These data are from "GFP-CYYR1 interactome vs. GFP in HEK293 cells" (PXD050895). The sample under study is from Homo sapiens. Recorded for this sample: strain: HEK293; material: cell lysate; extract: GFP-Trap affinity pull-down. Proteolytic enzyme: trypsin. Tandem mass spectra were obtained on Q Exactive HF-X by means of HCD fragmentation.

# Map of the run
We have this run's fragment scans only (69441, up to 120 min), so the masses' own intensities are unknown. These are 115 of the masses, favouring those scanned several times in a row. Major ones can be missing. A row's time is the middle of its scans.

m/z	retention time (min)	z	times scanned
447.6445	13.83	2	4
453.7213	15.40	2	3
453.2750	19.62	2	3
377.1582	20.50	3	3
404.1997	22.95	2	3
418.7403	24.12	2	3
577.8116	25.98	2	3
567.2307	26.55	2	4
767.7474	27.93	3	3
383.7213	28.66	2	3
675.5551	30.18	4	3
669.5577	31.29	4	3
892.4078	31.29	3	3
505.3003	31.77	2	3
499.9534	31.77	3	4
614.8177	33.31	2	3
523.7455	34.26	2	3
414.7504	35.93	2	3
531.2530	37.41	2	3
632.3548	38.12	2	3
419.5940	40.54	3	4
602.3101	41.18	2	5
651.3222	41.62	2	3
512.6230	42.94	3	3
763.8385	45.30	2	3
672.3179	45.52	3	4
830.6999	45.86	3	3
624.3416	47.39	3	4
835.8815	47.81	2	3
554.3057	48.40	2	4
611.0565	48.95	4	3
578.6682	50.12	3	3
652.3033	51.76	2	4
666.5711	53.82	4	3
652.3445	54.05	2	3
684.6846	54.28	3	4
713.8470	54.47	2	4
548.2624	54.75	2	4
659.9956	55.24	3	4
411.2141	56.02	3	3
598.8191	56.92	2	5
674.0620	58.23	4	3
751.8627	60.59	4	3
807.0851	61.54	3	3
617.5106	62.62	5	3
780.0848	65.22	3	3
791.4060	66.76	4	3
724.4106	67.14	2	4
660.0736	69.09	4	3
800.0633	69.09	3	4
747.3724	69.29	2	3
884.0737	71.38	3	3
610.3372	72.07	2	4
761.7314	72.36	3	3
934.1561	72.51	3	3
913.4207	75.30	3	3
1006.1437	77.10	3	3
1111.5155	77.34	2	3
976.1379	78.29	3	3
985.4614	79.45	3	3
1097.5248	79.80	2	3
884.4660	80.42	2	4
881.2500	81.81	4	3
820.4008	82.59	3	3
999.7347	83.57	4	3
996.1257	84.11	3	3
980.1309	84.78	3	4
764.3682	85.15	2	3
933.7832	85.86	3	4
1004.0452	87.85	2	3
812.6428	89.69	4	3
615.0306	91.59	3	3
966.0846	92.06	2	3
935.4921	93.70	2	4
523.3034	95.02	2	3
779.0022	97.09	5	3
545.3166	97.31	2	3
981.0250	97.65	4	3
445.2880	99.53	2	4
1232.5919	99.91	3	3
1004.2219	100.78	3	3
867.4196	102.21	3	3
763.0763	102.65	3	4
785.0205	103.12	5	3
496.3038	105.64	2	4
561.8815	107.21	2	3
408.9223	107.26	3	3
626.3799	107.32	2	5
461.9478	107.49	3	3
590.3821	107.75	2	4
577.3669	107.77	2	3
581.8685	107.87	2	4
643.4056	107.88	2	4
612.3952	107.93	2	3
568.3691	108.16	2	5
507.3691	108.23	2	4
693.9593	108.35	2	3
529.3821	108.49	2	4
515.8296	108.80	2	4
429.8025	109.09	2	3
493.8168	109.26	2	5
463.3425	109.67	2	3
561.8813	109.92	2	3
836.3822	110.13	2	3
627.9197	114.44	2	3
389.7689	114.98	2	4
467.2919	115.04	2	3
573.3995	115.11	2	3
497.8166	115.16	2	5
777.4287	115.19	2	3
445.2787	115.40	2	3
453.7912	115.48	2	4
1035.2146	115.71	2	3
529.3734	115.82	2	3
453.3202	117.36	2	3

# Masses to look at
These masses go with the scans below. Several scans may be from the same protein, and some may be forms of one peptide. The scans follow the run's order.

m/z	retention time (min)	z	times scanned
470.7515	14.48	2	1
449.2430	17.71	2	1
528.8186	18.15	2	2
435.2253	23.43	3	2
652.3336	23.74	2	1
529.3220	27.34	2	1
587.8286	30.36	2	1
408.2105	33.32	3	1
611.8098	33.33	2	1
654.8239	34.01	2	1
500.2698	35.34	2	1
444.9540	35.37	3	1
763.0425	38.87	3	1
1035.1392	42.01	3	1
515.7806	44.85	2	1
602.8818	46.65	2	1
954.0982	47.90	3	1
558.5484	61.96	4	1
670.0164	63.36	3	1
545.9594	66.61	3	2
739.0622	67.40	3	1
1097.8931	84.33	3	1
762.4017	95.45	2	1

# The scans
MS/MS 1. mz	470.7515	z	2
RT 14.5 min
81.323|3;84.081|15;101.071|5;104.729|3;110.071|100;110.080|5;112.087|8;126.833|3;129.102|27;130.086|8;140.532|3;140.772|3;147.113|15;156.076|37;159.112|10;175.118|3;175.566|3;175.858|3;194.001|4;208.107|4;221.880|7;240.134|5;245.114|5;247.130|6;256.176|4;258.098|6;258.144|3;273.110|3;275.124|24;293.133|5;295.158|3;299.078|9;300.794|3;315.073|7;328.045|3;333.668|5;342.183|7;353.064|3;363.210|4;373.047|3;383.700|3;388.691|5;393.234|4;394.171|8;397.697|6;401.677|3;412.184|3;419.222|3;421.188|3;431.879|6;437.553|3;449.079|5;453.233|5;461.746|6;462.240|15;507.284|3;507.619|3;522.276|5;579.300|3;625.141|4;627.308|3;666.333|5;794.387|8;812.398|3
What each peak is: [(147.113, "y1 +K"), (419.222, "y4 +GSQ"), (256.176, "b2 +RV"), (393.234, "b3 +H"), (522.276, "b4 +E"), (579.300, "b5 +G"), (666.333, "b6 +S"), (333.668, "b6^2"), (794.387, "b7 +Q"), (397.697, "b7^2"), (129.102, "y1-H2O"), (130.086, "y1-NH3"), (258.144, "y2-NH3"), (388.691, "b7-H2O^2"), (461.746, "precursor-H2O^2"), (462.240, "precursor-NH3^2"), (84.081, "imm. K-NH3"), (101.071, "imm. Q"), (110.071, "imm. H"), (112.087, "imm. R-NH3")]
Candidate: RVHEGSQK - 99%

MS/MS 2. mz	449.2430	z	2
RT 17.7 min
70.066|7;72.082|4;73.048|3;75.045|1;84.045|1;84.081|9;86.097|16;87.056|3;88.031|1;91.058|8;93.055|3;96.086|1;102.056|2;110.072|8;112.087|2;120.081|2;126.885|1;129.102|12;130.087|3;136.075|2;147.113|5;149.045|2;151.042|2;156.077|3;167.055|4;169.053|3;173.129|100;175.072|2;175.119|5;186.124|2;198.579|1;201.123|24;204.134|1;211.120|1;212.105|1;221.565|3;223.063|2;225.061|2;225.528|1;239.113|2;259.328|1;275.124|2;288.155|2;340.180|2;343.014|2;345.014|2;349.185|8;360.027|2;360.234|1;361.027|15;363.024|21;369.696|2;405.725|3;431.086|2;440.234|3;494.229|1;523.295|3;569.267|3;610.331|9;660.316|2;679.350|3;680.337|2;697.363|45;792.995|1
What each peak is: [(147.113, "y1 +K"), (204.134, "y2 +G"), (360.234, "y3 +R"), (523.295, "y4 +Y"), (610.331, "y5 +S"), (697.363, "y6 +S"), (349.185, "y6^2"), (405.725, "y7^2 +L"), (201.123, "b2 +SL"), (288.155, "b3 +S"), (129.102, "y1-H2O"), (130.087, "y1-NH3"), (186.124, "y2-H2O"), (679.350, "y6-H2O"), (680.337, "y6-NH3"), (340.180, "y6-H2O^2"), (173.129, "a2"), (440.234, "precursor-H2O^2"), (175.072, "int SS"), (84.081, "imm. K-NH3"), (86.097, "imm. L/I"), (112.087, "imm. R-NH3"), (136.075, "imm. Y")]
Candidate: SLSSYRGK - 99%

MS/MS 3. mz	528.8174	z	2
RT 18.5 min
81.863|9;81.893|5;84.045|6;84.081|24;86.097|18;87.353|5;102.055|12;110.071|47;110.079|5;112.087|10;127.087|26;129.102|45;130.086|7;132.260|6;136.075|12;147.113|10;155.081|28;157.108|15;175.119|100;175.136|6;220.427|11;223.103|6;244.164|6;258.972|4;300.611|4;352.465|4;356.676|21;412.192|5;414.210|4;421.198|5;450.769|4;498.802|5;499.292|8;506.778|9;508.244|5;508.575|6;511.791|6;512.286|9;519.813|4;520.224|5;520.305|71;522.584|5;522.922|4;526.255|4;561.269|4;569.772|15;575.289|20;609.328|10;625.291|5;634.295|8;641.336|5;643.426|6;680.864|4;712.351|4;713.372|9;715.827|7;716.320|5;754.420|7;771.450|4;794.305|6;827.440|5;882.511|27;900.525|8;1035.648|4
What each peak is: [(175.119, "y1 +R"), (643.426, "y5"), (900.525, "y7 +QE"), (450.769, "y7^2"), (414.210, "b3 +RQE"), (641.336, "b5 +NL"), (754.420, "b6 +L"), (882.511, "b7 +K"), (157.108, "y1-H2O"), (519.813, "precursor-H2O^2"), (520.305, "precursor-NH3^2"), (84.045, "imm. E-H2O"), (84.081, "imm. K-NH3"), (86.097, "imm. L/I"), (102.055, "imm. E"), (112.087, "imm. R-NH3")]
Candidate: RQENLLKR - 95%

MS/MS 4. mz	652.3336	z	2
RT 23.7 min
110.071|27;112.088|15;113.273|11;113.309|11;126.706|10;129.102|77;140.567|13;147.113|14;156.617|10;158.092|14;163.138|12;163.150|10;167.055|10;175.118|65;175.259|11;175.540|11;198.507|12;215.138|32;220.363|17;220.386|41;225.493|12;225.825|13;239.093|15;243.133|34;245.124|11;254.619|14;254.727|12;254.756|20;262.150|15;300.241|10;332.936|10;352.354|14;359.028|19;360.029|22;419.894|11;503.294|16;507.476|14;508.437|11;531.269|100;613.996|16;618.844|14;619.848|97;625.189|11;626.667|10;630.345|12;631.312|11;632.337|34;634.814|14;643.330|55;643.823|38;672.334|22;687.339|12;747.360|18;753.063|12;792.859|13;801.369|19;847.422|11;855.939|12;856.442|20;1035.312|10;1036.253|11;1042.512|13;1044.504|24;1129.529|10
What each peak is: [(175.118, "y1 +R"), (262.150, "y2 +S"), (503.294, "y4 +LQ"), (632.337, "y5 +E"), (747.360, "y6 +D"), (531.269, "y9^2 +ASR"), (243.133, "b2 +LE"), (672.334, "b6"), (801.369, "b7 +E"), (1042.512, "b9 +LQ"), (158.092, "y1-NH3"), (245.124, "y2-NH3"), (1044.504, "y9-NH3"), (215.138, "a2"), (643.330, "precursor-H2O^2"), (643.823, "precursor-NH3^2"), (112.088, "imm. R-NH3")]
Candidate: LEASRDELQSR - 99%

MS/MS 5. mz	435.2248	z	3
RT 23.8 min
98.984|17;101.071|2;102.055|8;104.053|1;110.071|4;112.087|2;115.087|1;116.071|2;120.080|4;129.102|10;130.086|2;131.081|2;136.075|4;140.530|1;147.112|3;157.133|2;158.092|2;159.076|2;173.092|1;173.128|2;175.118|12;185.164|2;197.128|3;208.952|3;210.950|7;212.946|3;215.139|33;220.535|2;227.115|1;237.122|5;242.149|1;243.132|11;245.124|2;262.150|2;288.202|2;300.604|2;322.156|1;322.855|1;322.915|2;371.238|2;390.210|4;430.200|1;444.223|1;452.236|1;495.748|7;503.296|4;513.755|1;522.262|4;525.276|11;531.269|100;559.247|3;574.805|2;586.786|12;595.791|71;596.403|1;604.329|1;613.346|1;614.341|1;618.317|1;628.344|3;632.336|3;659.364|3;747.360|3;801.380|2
The same neutral mass as scan 4, in a different charge state and at about the same time. The peaks in common include scan 4's b2, b7, y1, y2, y4, y5, y6 and y9^2.
What each peak is: [(175.118, "y1 +R"), (262.150, "y2 +S"), (390.210, "y3 +Q"), (503.296, "y4 +L"), (632.336, "y5 +E"), (747.360, "y6 +D"), (452.236, "y7^2 +R"), (495.748, "y8^2 +S"), (531.269, "y9^2 +A"), (595.791, "y10^2 +E"), (243.132, "b2 +LE"), (801.380, "b7"), (158.092, "y1-NH3"), (245.124, "y2-NH3"), (522.262, "y9-H2O^2"), (586.786, "y10-H2O^2"), (215.139, "a2"), (131.081, "int AS-CO"), (159.076, "int AS"), (242.149, "int LQ"), (444.223, "int EASR"), (101.071, "imm. Q"), (102.055, "imm. E"), (112.087, "imm. R-NH3")]
Candidate: LEASRDELQSR - 99%

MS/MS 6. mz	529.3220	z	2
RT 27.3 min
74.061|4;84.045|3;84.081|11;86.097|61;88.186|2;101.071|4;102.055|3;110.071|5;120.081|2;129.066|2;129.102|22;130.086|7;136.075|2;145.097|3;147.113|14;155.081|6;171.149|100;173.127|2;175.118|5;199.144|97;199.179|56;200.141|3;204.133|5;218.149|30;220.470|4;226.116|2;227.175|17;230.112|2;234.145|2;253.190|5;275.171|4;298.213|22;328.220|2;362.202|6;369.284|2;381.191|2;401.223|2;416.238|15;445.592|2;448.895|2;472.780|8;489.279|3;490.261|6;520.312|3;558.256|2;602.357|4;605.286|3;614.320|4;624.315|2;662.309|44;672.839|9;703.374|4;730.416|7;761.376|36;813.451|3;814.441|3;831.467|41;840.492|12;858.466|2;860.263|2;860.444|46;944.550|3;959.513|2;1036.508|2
What each peak is: [(147.113, "y1 +K"), (218.149, "y2 +A"), (489.279, "y4 +RD"), (602.357, "y5 +L"), (730.416, "y6 +Q"), (831.467, "y7 +T"), (416.238, "y7^2"), (944.550, "y8 +I"), (472.780, "y8^2"), (227.175, "b2 +LI"), (328.220, "b3 +T"), (840.492, "b7"), (129.102, "y1-H2O"), (130.086, "y1-NH3"), (813.451, "y7-H2O"), (814.441, "y7-NH3"), (199.179, "a2"), (520.312, "precursor-H2O^2"), (74.061, "imm. T"), (84.045, "imm. Q-NH3"), (84.081, "imm. K-NH3"), (86.097, "imm. L/I"), (101.071, "imm. Q")]
Candidate: LITQLRDAK - 99%
Probably mixed in: VVVVGDQSAGK, charge 2, m/z 529.80; its peaks: b2 199.144, y2 204.133, y3 275.171, b3 298.213, y4 362.202, y5 490.261, y6 605.286, y7 662.309, y8 761.376, y9 860.444, y10 959.513

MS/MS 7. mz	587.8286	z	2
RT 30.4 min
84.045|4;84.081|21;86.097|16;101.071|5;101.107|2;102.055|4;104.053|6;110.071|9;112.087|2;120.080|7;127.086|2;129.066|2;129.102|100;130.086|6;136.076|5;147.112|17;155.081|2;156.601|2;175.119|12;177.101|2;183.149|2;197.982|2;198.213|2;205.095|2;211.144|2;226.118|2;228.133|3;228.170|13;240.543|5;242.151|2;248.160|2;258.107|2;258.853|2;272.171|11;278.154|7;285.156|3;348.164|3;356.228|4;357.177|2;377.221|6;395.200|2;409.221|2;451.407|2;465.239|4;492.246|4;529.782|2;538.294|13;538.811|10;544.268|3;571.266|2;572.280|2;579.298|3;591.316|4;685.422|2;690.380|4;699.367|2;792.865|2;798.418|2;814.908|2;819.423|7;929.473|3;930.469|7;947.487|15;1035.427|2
What each peak is: [(147.112, "y1 +K"), (278.154, "y2 +M"), (377.221, "y3 +V"), (492.246, "y4 +D"), (591.316, "y5 +V"), (690.380, "y6 +V"), (819.423, "y7 +E"), (947.487, "y8 +Q"), (538.294, "y9^2 +K"), (228.170, "b2 +VK"), (356.228, "b3 +Q"), (129.102, "y1-H2O"), (130.086, "y1-NH3"), (929.473, "y8-H2O"), (465.239, "y8-H2O^2"), (529.782, "y9-NH3^2"), (211.144, "b2-NH3"), (357.177, "int QEV"), (84.045, "imm. E-H2O"), (84.081, "imm. K-NH3"), (101.071, "imm. Q"), (101.107, "imm. K"), (102.055, "imm. E"), (104.053, "imm. M")]
Candidate: VKQEVVDVMK - 99%

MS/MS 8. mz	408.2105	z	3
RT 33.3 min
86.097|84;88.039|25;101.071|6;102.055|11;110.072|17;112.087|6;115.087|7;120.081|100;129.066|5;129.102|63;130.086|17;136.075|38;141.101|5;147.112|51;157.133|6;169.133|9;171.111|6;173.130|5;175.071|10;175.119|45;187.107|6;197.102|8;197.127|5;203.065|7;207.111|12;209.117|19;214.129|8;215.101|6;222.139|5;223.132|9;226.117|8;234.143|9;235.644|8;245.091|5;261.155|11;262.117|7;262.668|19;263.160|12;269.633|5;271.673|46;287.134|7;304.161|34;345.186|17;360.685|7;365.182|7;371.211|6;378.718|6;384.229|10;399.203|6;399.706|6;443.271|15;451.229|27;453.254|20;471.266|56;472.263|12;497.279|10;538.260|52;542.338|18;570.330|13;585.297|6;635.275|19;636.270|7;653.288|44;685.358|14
What each peak is: [(175.119, "y1 +R"), (304.161, "y2 +E"), (451.229, "y3 +F"), (226.117, "y3^2"), (538.260, "y4 +S"), (269.633, "y4^2"), (653.288, "y5 +D"), (214.129, "b2 +GR"), (384.229, "b4 +LG"), (471.266, "b5 +S"), (570.330, "b6 +V"), (685.358, "b7 +D"), (287.134, "y2-NH3"), (635.275, "y5-H2O"), (197.102, "b2-NH3"), (453.254, "b5-H2O"), (443.271, "a5"), (542.338, "a6"), (171.111, "int LG"), (175.071, "int DS-CO"), (187.107, "int SV"), (203.065, "int DS"), (215.101, "int VD"), (86.097, "imm. L/I"), (88.039, "imm. D"), (102.055, "imm. E"), (112.087, "imm. R-NH3"), (120.081, "imm. F")]
Candidate: GRLGSVDSFER - 99%

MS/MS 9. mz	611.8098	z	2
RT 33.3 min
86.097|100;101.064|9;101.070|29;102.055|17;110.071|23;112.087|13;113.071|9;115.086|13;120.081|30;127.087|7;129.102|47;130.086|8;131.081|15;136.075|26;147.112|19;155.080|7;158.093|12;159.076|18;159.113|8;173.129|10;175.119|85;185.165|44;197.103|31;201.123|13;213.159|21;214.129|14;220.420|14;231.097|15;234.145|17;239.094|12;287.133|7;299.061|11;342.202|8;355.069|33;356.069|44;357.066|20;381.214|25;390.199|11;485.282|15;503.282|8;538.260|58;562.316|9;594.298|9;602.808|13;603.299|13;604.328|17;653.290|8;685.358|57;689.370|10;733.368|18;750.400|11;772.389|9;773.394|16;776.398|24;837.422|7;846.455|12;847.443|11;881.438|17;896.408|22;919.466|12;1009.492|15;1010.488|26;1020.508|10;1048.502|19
The same neutral mass as scan 8, at another charge and at about the same time. Shared peaks include scan 8's b2, b7, y1, y4 and y5.
What each peak is: [(175.119, "y1 +R"), (538.260, "y4 +SFE"), (653.290, "y5 +D"), (896.408, "y8 +GSV"), (1009.492, "y9 +L"), (214.129, "b2 +GR"), (685.358, "b7"), (772.389, "b8 +S"), (919.466, "b9 +F"), (1048.502, "b10 +E"), (158.093, "y1-NH3"), (287.133, "y2-NH3"), (197.103, "b2-NH3"), (1020.508, "a10"), (602.808, "precursor-H2O^2"), (603.299, "precursor-NH3^2"), (86.097, "imm. L/I"), (102.055, "imm. E"), (112.087, "imm. R-NH3"), (120.081, "imm. F")]
Candidate: GRLGSVDSFER - 99%

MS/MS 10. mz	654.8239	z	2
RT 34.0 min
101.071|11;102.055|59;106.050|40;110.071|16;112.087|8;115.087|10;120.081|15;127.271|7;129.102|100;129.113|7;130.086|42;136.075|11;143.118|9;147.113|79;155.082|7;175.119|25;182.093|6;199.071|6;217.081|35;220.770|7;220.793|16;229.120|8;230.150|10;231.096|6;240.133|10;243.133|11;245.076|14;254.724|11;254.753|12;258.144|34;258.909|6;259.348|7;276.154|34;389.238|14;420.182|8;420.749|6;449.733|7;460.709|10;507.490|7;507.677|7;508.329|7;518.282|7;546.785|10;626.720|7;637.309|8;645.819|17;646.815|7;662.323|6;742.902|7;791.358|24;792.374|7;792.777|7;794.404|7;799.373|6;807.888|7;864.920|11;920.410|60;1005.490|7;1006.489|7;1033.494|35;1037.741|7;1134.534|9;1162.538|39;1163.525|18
What each peak is: [(147.113, "y1 +K"), (276.154, "y2 +E"), (389.238, "y3 +L"), (518.282, "y4 +E"), (546.785, "y9^2"), (217.081, "b2 +SE"), (662.323, "b6"), (791.358, "b7 +E"), (920.410, "b8 +E"), (460.709, "b8^2"), (1033.494, "b9 +L"), (1162.538, "b10 +E"), (129.102, "y1-H2O"), (130.086, "y1-NH3"), (258.144, "y2-H2O"), (199.071, "b2-H2O"), (1134.534, "a10"), (645.819, "precursor-H2O^2"), (243.133, "int EL"), (102.055, "imm. E"), (112.087, "imm. R-NH3"), (120.081, "imm. F"), (129.113, "imm. R")]
Candidate: SERAAFEELEK - 99%

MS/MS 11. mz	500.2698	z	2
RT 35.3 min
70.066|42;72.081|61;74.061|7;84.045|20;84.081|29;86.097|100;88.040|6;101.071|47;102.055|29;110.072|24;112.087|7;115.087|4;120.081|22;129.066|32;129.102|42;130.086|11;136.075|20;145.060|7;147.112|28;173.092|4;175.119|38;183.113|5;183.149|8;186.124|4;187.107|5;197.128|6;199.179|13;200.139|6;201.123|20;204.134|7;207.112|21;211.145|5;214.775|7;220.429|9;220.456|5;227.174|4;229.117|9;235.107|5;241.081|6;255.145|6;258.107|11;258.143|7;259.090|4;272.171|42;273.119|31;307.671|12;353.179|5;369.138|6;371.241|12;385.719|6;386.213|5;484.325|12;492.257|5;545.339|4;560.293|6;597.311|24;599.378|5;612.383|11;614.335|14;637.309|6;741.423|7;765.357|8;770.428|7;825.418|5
What each peak is: nothing assigned
Candidate: unknown

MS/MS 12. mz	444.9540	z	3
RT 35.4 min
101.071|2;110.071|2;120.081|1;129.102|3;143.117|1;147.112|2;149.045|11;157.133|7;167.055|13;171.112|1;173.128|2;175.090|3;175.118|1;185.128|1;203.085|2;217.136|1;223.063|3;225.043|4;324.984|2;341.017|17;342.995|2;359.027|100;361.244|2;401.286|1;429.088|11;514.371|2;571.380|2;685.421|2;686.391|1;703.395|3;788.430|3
What each peak is: [(175.118, "y1 +R"), (401.286, "y3 +LL"), (514.371, "y4 +L"), (101.071, "imm. Q"), (110.071, "imm. H")]
Candidate: KAIHQQILLLR - 90%

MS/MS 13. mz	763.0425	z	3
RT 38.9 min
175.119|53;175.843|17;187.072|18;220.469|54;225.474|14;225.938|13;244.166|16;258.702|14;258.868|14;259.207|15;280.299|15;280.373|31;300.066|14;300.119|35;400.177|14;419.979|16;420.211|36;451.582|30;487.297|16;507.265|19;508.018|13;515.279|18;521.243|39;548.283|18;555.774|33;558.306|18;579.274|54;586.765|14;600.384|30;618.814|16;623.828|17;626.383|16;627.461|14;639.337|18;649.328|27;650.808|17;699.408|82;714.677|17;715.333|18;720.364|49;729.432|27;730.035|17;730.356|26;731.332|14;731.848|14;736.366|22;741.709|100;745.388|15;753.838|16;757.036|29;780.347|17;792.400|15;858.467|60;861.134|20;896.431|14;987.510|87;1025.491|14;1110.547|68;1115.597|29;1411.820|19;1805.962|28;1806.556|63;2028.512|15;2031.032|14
What each peak is: [(175.119, "y1 +R"), (487.297, "y4 +AQL"), (600.384, "y5 +I"), (729.432, "y6 +E"), (858.467, "y7 +E"), (987.510, "y8 +E"), (1115.597, "y9 +K"), (558.306, "y9^2"), (623.828, "y10^2 +M"), (400.177, "b6^2"), (521.243, "b8^2 +LE"), (586.765, "b9^2 +M"), (650.808, "b10^2 +K"), (715.333, "b11^2 +E"), (741.709, "precursor-CH4SO^3"), (757.036, "precursor-H2O^3")]
Candidate: RQM(+15.99)HETLEMKEEEIAQLR - 90% or RQMHETLEM(+15.99)KEEEIAQLR - 5%
Localization is not certain.

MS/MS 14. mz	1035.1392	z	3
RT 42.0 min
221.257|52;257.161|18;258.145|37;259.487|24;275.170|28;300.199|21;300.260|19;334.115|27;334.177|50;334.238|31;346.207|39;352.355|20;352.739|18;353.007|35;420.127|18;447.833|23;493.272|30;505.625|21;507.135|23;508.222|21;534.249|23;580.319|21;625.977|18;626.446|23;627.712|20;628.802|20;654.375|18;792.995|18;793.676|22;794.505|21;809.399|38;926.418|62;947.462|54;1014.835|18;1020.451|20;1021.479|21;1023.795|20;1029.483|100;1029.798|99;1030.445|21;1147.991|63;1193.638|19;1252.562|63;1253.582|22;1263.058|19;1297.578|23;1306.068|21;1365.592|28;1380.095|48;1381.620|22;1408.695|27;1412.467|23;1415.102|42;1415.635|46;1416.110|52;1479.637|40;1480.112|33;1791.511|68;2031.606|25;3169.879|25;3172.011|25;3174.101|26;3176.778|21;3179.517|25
What each peak is: [(275.170, "y2 +QK"), (346.207, "y3 +A"), (493.272, "y4 +F"), (580.319, "y5 +S"), (809.399, "y7 +TQ"), (926.418, "y17^2"), (1380.095, "y25^2"), (1252.562, "b11"), (1381.620, "b12 +E"), (1147.991, "b21^2"), (1306.068, "b24^2 +TQS"), (1415.102, "b26^2 +FA"), (257.161, "y2-H2O"), (258.145, "y2-NH3"), (1253.582, "b23-H2O^2"), (1297.578, "b24-NH3^2"), (1029.483, "precursor-NH3^3")]
Candidate: SRTSSFTEQLDEGTPNRESGDTQSFAQK - 90%

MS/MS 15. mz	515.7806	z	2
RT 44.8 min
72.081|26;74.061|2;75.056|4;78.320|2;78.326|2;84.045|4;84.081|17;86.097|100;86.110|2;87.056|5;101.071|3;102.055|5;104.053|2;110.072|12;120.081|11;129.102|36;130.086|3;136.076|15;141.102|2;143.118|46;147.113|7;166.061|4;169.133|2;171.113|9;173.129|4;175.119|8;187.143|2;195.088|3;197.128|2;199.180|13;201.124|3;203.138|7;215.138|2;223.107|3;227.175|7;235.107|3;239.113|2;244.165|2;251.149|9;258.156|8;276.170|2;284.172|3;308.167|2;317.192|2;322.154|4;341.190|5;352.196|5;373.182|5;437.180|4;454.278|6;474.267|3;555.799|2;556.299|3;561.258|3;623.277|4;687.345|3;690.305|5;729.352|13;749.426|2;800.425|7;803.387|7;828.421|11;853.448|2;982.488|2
What each peak is: [(175.119, "y1 +R"), (561.258, "y4 +EEQ"), (690.305, "y5 +E"), (803.387, "y6 +I"), (72.081, "imm. V"), (84.045, "imm. E-H2O"), (84.081, "imm. K-NH3"), (86.097, "imm. L/I"), (101.071, "imm. Q"), (102.055, "imm. E")]
Candidate: KVIEEEQR - 80%

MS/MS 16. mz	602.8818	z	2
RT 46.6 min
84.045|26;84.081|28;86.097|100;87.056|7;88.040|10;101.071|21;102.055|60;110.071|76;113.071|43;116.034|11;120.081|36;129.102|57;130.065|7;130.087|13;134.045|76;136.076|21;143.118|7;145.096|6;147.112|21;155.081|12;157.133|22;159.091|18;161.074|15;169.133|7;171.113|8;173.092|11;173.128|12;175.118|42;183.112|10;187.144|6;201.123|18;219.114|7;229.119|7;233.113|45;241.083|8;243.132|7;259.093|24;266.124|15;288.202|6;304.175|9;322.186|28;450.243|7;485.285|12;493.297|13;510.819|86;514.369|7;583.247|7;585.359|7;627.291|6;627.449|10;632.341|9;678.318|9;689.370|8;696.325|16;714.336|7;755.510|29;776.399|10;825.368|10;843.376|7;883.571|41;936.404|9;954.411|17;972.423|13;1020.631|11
What each peak is: [(175.118, "y1 +R"), (288.202, "y2 +L"), (514.369, "y4 +LL"), (627.449, "y5 +I"), (755.510, "y6 +Q"), (883.571, "y7 +Q"), (1020.631, "y8 +H"), (510.819, "y8^2"), (322.186, "b3 +AIH"), (450.243, "b4 +Q"), (304.175, "b3-H2O"), (157.133, "a2"), (84.045, "imm. Q-NH3"), (86.097, "imm. L/I"), (101.071, "imm. Q"), (110.071, "imm. H")]
Candidate: AIHQQILLLR - 99%

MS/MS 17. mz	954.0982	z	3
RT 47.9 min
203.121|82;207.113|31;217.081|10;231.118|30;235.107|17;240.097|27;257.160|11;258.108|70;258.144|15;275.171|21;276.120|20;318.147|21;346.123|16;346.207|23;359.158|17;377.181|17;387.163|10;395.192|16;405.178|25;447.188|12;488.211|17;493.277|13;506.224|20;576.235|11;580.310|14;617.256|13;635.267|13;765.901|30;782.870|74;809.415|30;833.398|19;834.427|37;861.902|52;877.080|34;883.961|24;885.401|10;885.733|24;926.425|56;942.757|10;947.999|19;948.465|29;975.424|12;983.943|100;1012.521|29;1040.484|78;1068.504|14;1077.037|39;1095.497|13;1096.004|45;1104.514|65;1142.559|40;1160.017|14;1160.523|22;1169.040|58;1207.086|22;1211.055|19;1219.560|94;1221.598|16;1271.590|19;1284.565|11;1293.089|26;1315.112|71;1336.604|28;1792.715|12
Compared with scan 14, the neutral mass is about 243.12 Da lighter. Shared peaks include scan 14's y2, y3, y4, y5, y7 and y17^2.
What each peak is: [(275.171, "y2 +QK"), (346.207, "y3 +A"), (493.277, "y4 +F"), (580.310, "y5 +S"), (809.415, "y7 +TQ"), (1068.504, "y10 +SGD"), (782.870, "y14^2"), (833.398, "y15^2 +T"), (861.902, "y16^2 +G"), (926.425, "y17^2 +E"), (983.943, "y18^2 +D"), (1040.484, "y19^2 +L"), (1104.514, "y20^2 +Q"), (1169.040, "y21^2 +E"), (1219.560, "y22^2 +T"), (1293.089, "y23^2 +F"), (1336.604, "y24^2 +S"), (276.120, "b3 +TSS"), (257.160, "y2-H2O"), (258.144, "y2-NH3"), (975.424, "y18-NH3^2"), (1095.497, "y20-H2O^2"), (1096.004, "y20-NH3^2"), (1160.017, "y21-H2O^2"), (1160.523, "y21-NH3^2"), (1211.055, "y22-NH3^2"), (258.108, "b3-H2O"), (405.178, "b4-H2O"), (506.224, "b5-H2O"), (635.267, "b6-H2O"), (1284.565, "b24-H2O^2"), (207.113, "int SF-CO"), (217.081, "int ES"), (235.107, "int SF"), (359.158, "int TEQ")]
Candidate: TSSFTEQLDEGTPNRESGDTQSFAQK - 99%

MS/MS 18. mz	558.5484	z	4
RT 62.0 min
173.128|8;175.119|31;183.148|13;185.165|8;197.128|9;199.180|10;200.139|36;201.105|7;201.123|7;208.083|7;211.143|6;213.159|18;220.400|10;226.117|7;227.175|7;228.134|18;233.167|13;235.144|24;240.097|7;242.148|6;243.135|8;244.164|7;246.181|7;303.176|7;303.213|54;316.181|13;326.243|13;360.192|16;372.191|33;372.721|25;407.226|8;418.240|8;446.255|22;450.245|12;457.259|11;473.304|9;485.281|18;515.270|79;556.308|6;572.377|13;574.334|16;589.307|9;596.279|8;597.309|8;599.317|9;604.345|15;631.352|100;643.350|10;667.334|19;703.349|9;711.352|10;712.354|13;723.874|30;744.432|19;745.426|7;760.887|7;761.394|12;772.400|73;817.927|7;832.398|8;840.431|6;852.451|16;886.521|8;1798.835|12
What each peak is: [(175.119, "y1 +R"), (303.213, "y2 +K"), (604.345, "y5 +AET"), (760.887, "y13^2"), (228.134, "b2 +NL"), (840.431, "b7"), (597.309, "b10-H2O^2"), (200.139, "a2"), (761.394, "y13^2+i")]
Candidate: NLIEQLEQDKGM(+15.99)VIAETKR - 90%

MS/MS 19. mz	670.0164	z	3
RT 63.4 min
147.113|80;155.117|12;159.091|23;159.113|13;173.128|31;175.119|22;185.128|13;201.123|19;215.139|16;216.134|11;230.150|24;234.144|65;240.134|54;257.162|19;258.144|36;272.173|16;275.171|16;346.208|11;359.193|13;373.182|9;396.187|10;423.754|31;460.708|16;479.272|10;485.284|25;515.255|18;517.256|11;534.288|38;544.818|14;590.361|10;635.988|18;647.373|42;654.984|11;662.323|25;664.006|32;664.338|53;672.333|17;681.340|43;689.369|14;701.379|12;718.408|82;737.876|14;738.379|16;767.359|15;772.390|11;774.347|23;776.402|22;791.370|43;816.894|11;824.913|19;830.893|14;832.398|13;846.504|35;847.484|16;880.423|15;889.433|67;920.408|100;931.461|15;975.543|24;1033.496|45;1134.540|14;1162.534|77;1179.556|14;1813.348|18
Relative to scan 10, this peptide measures about 699.39 Da heavier. Recurring here: scan 10's b6, b7, b8, b8^2, b9, b10 and y1. Moved by the same mass: that scan's y2 to 975.543 (y9 here).
What each peak is: [(147.113, "y1 +K"), (275.171, "y2 +Q"), (346.208, "y3 +A"), (534.288, "y5 +ST"), (647.373, "y6 +L"), (718.408, "y7 +A"), (846.504, "y8 +K"), (423.754, "y8^2"), (975.543, "y9 +E"), (544.818, "y10^2 +L"), (373.182, "b3 +SER"), (515.255, "b5 +AA"), (662.323, "b6 +F"), (791.370, "b7 +E"), (396.187, "b7^2"), (920.408, "b8 +E"), (460.708, "b8^2"), (1033.496, "b9 +L"), (517.256, "b9^2"), (1162.534, "b10 +E"), (681.340, "b12^2 +KA"), (737.876, "b13^2 +L"), (931.461, "b17^2"), (257.162, "y2-H2O"), (258.144, "y2-NH3"), (701.379, "y7-NH3"), (479.272, "y9-H2O^2"), (774.347, "b7-NH3"), (672.333, "b12-H2O^2"), (772.390, "b14-H2O^2"), (1134.540, "a10"), (664.006, "precursor-H2O^3"), (664.338, "precursor-NH3^3"), (173.128, "int LS-CO"), (185.128, "int AL"), (201.123, "int LS"), (738.379, "b13^2+i")]
Candidate: SERAAFEELEKALSTAQK - 99%

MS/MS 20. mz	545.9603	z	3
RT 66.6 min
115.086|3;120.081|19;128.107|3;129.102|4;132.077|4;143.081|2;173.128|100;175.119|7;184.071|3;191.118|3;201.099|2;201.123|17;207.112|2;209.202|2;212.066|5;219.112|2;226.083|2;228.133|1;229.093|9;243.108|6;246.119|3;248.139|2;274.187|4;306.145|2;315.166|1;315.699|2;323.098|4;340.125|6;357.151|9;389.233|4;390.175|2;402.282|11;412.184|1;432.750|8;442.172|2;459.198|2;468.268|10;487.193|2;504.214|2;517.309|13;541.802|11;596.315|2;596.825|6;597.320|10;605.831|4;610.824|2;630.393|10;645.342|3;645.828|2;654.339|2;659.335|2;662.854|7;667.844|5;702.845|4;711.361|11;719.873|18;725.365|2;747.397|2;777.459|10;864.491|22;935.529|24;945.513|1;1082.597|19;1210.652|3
What each peak is: [(747.397, "y13^2"), (143.081, "b2 +AA"), (645.828, "b12^2"), (129.102, "y1-H2O"), (115.086, "a2"), (120.081, "imm. F")]
Candidate: AAFEELEKALSTAQK - 60%
Probably mixed in: SLNNQFASFIDKVR, charge 3, m/z 546.96; its peaks: y1 175.119, b2 201.123, y2 274.187, b3 315.166, y3 402.282, y4 517.309, y5 630.393, y6 777.459, y7 864.491, y8 935.529, y9 1082.597, y10 1210.652

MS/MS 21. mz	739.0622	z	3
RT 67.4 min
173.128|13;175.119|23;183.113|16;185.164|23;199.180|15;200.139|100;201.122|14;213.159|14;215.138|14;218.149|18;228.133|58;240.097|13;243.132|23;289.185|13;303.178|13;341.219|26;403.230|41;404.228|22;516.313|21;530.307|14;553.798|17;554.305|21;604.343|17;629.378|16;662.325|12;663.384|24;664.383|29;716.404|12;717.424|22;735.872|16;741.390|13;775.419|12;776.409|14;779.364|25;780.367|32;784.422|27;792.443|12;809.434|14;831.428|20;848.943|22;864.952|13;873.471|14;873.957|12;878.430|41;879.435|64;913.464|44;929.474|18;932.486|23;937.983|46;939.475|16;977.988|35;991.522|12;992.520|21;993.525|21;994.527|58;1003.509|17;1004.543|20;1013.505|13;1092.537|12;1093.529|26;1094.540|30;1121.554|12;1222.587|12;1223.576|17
Compared with scan 18, the neutral mass is about 16.00 Da lighter. Recurring here: scan 18's b2, y1 and y5.
What each peak is: [(175.119, "y1 +R"), (604.343, "y5"), (717.424, "y6 +I"), (809.434, "y14^2"), (873.471, "y15^2 +Q"), (937.983, "y16^2 +E"), (994.527, "y17^2 +I"), (228.133, "b2 +NL"), (341.219, "b3 +I"), (864.952, "y15-NH3^2"), (929.474, "y16-NH3^2"), (200.139, "a2")]
Candidate: NLIEQLEQDKGMVIAETKR - 90%
Probably mixed in: LGEHNIDVLEGNEQFINAAK, charge 3, m/z 737.70; its peaks: y2 218.149, y3 289.185, y4 403.230, y5 516.313, y6 663.384, b7 779.364, b8 878.430, b9 991.522

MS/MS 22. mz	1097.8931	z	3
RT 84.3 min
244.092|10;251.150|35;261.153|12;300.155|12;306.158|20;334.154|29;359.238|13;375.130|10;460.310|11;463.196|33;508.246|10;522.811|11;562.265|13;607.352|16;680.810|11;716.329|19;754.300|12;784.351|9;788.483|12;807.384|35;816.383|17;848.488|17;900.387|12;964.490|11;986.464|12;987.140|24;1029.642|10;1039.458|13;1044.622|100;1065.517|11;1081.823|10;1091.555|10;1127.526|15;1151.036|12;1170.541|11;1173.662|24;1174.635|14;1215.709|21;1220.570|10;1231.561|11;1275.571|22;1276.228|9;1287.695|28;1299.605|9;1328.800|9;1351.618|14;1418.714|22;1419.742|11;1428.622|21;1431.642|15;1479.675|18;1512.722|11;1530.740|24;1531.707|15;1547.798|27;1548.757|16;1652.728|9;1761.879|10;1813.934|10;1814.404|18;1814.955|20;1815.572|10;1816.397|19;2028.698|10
What each peak is: [(460.310, "y4"), (788.483, "y7 +TQV"), (1029.642, "y9 +LQ"), (1215.709, "y11 +SV"), (1328.800, "y12 +I"), (251.150, "b2 +HL"), (508.246, "b4 +QE"), (784.351, "b6 +EF"), (1170.541, "b10"), (1299.605, "b11 +E"), (1428.622, "b12 +E"), (900.387, "b15^2 +KDQ"), (1039.458, "b9-H2O"), (1091.555, "precursor-H2O^3")]
Candidate: HLQEEFDASLEEKDQYISVLQTQVSLLK isolated at M+1 - 75% or HLQEEFDASLEEKDQ(+0.98)YISVLQTQVSLLK - 15%
Deamidation and a 13C precursor both add about 1 Da.
Probably mixed in: LSQTSNVDKEEEAVTIEMNEPVQLTFALR, charge 3, m/z 1097.89; its peaks: y3 359.238, y5 607.352, y7 848.488, y10 1173.662, y11 1287.695, b13 1431.642

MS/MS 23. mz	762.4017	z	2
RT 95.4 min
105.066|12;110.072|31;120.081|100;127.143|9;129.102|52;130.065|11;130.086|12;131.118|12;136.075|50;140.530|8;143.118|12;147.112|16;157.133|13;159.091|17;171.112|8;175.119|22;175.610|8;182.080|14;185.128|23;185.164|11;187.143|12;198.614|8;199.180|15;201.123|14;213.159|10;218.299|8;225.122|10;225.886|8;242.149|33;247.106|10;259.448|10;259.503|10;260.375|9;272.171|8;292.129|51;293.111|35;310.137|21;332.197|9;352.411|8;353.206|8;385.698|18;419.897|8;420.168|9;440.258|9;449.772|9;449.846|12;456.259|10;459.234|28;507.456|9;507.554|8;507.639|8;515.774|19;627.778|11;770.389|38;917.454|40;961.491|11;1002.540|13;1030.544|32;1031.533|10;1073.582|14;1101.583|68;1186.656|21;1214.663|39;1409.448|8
What each peak is: [(182.080, "y1 +Y"), (310.137, "y2 +Q"), (456.259, "b4"), (770.389, "b6 +WQ"), (385.698, "b6^2"), (917.454, "b7 +F"), (459.234, "b7^2"), (1030.544, "b8 +L"), (515.774, "b8^2"), (1101.583, "b9 +A"), (1214.663, "b10 +L"), (292.129, "y2-H2O"), (293.111, "y2-NH3"), (1002.540, "a8"), (1073.582, "a9"), (157.133, "int LA-CO"), (185.128, "int LA"), (242.149, "int LQ"), (332.197, "int FLA"), (120.081, "imm. F"), (136.075, "imm. Y"), (159.091, "imm. W")]
Candidate: RGEIWQFLALQY - 99%

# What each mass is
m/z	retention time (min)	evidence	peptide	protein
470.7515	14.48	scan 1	RVHEGSQK	TBC1D4
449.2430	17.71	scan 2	SLSSYRGK	GOLGA4
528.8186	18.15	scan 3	RQENLLKR	GOLGA4
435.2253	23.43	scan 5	LEASRDELQSR	TBC1D4
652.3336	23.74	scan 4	LEASRDELQSR	TBC1D4
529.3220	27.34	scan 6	LITQLRDAK	GOLGA4
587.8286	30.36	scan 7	VKQEVVDVMK	GOLGA4
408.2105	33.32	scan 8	GRLGSVDSFER	TBC1D4
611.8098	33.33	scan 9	GRLGSVDSFER	TBC1D4
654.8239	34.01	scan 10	SERAAFEELEK	GOLGA4
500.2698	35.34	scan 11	no label	-
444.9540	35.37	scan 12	KAIHQQILLLR	TBC1D4
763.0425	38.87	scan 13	RQM(+15.99)HETLEMKEEEIAQLR (site uncertain)	GOLGA4
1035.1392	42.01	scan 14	SRTSSFTEQLDEGTPNRESGDTQSFAQK	GOLGA4
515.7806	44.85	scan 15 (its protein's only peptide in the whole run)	KVIEEEQR (uncertain)	PDE3A, if the peptide is right (rests on one peptide)
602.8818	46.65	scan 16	AIHQQILLLR	TBC1D4
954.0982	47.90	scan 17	TSSFTEQLDEGTPNRESGDTQSFAQK	GOLGA4
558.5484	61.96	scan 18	NLIEQLEQDKGM(+15.99)VIAETKR	GOLGA4
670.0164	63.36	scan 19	SERAAFEELEKALSTAQK	GOLGA4
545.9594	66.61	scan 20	AAFEELEKALSTAQK (uncertain)	GOLGA4, if the peptide is right
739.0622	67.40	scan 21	NLIEQLEQDKGMVIAETKR	GOLGA4
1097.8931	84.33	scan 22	HLQEEFDASLEEKDQYISVLQTQVSLLK isolated at M+1 (uncertain)	GOLGA4
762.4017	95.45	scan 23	RGEIWQFLALQY	TBC1D4

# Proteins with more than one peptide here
- Scans 1, 4, 5, 8, 9, 12, 16 and 23: 6 peptides of TBC1 domain family member 4 (TBC1D4, O60343). These scans cover residues 325-332, 584-594, 845-855, 863-873 and 924-935 of its 1298 residues.
- Scans 2, 3, 6, 7, 10, 13, 14, 17, 18, 19, 21 and 22: 11 peptides of Golgin subfamily A member 4 (GOLGA4, Q13439). These scans cover residues 37-64, 149-156, 205-232, 290-297, 344-388, 408-425 and 462-471 of its 2230 residues. Scan 20 may belong here too.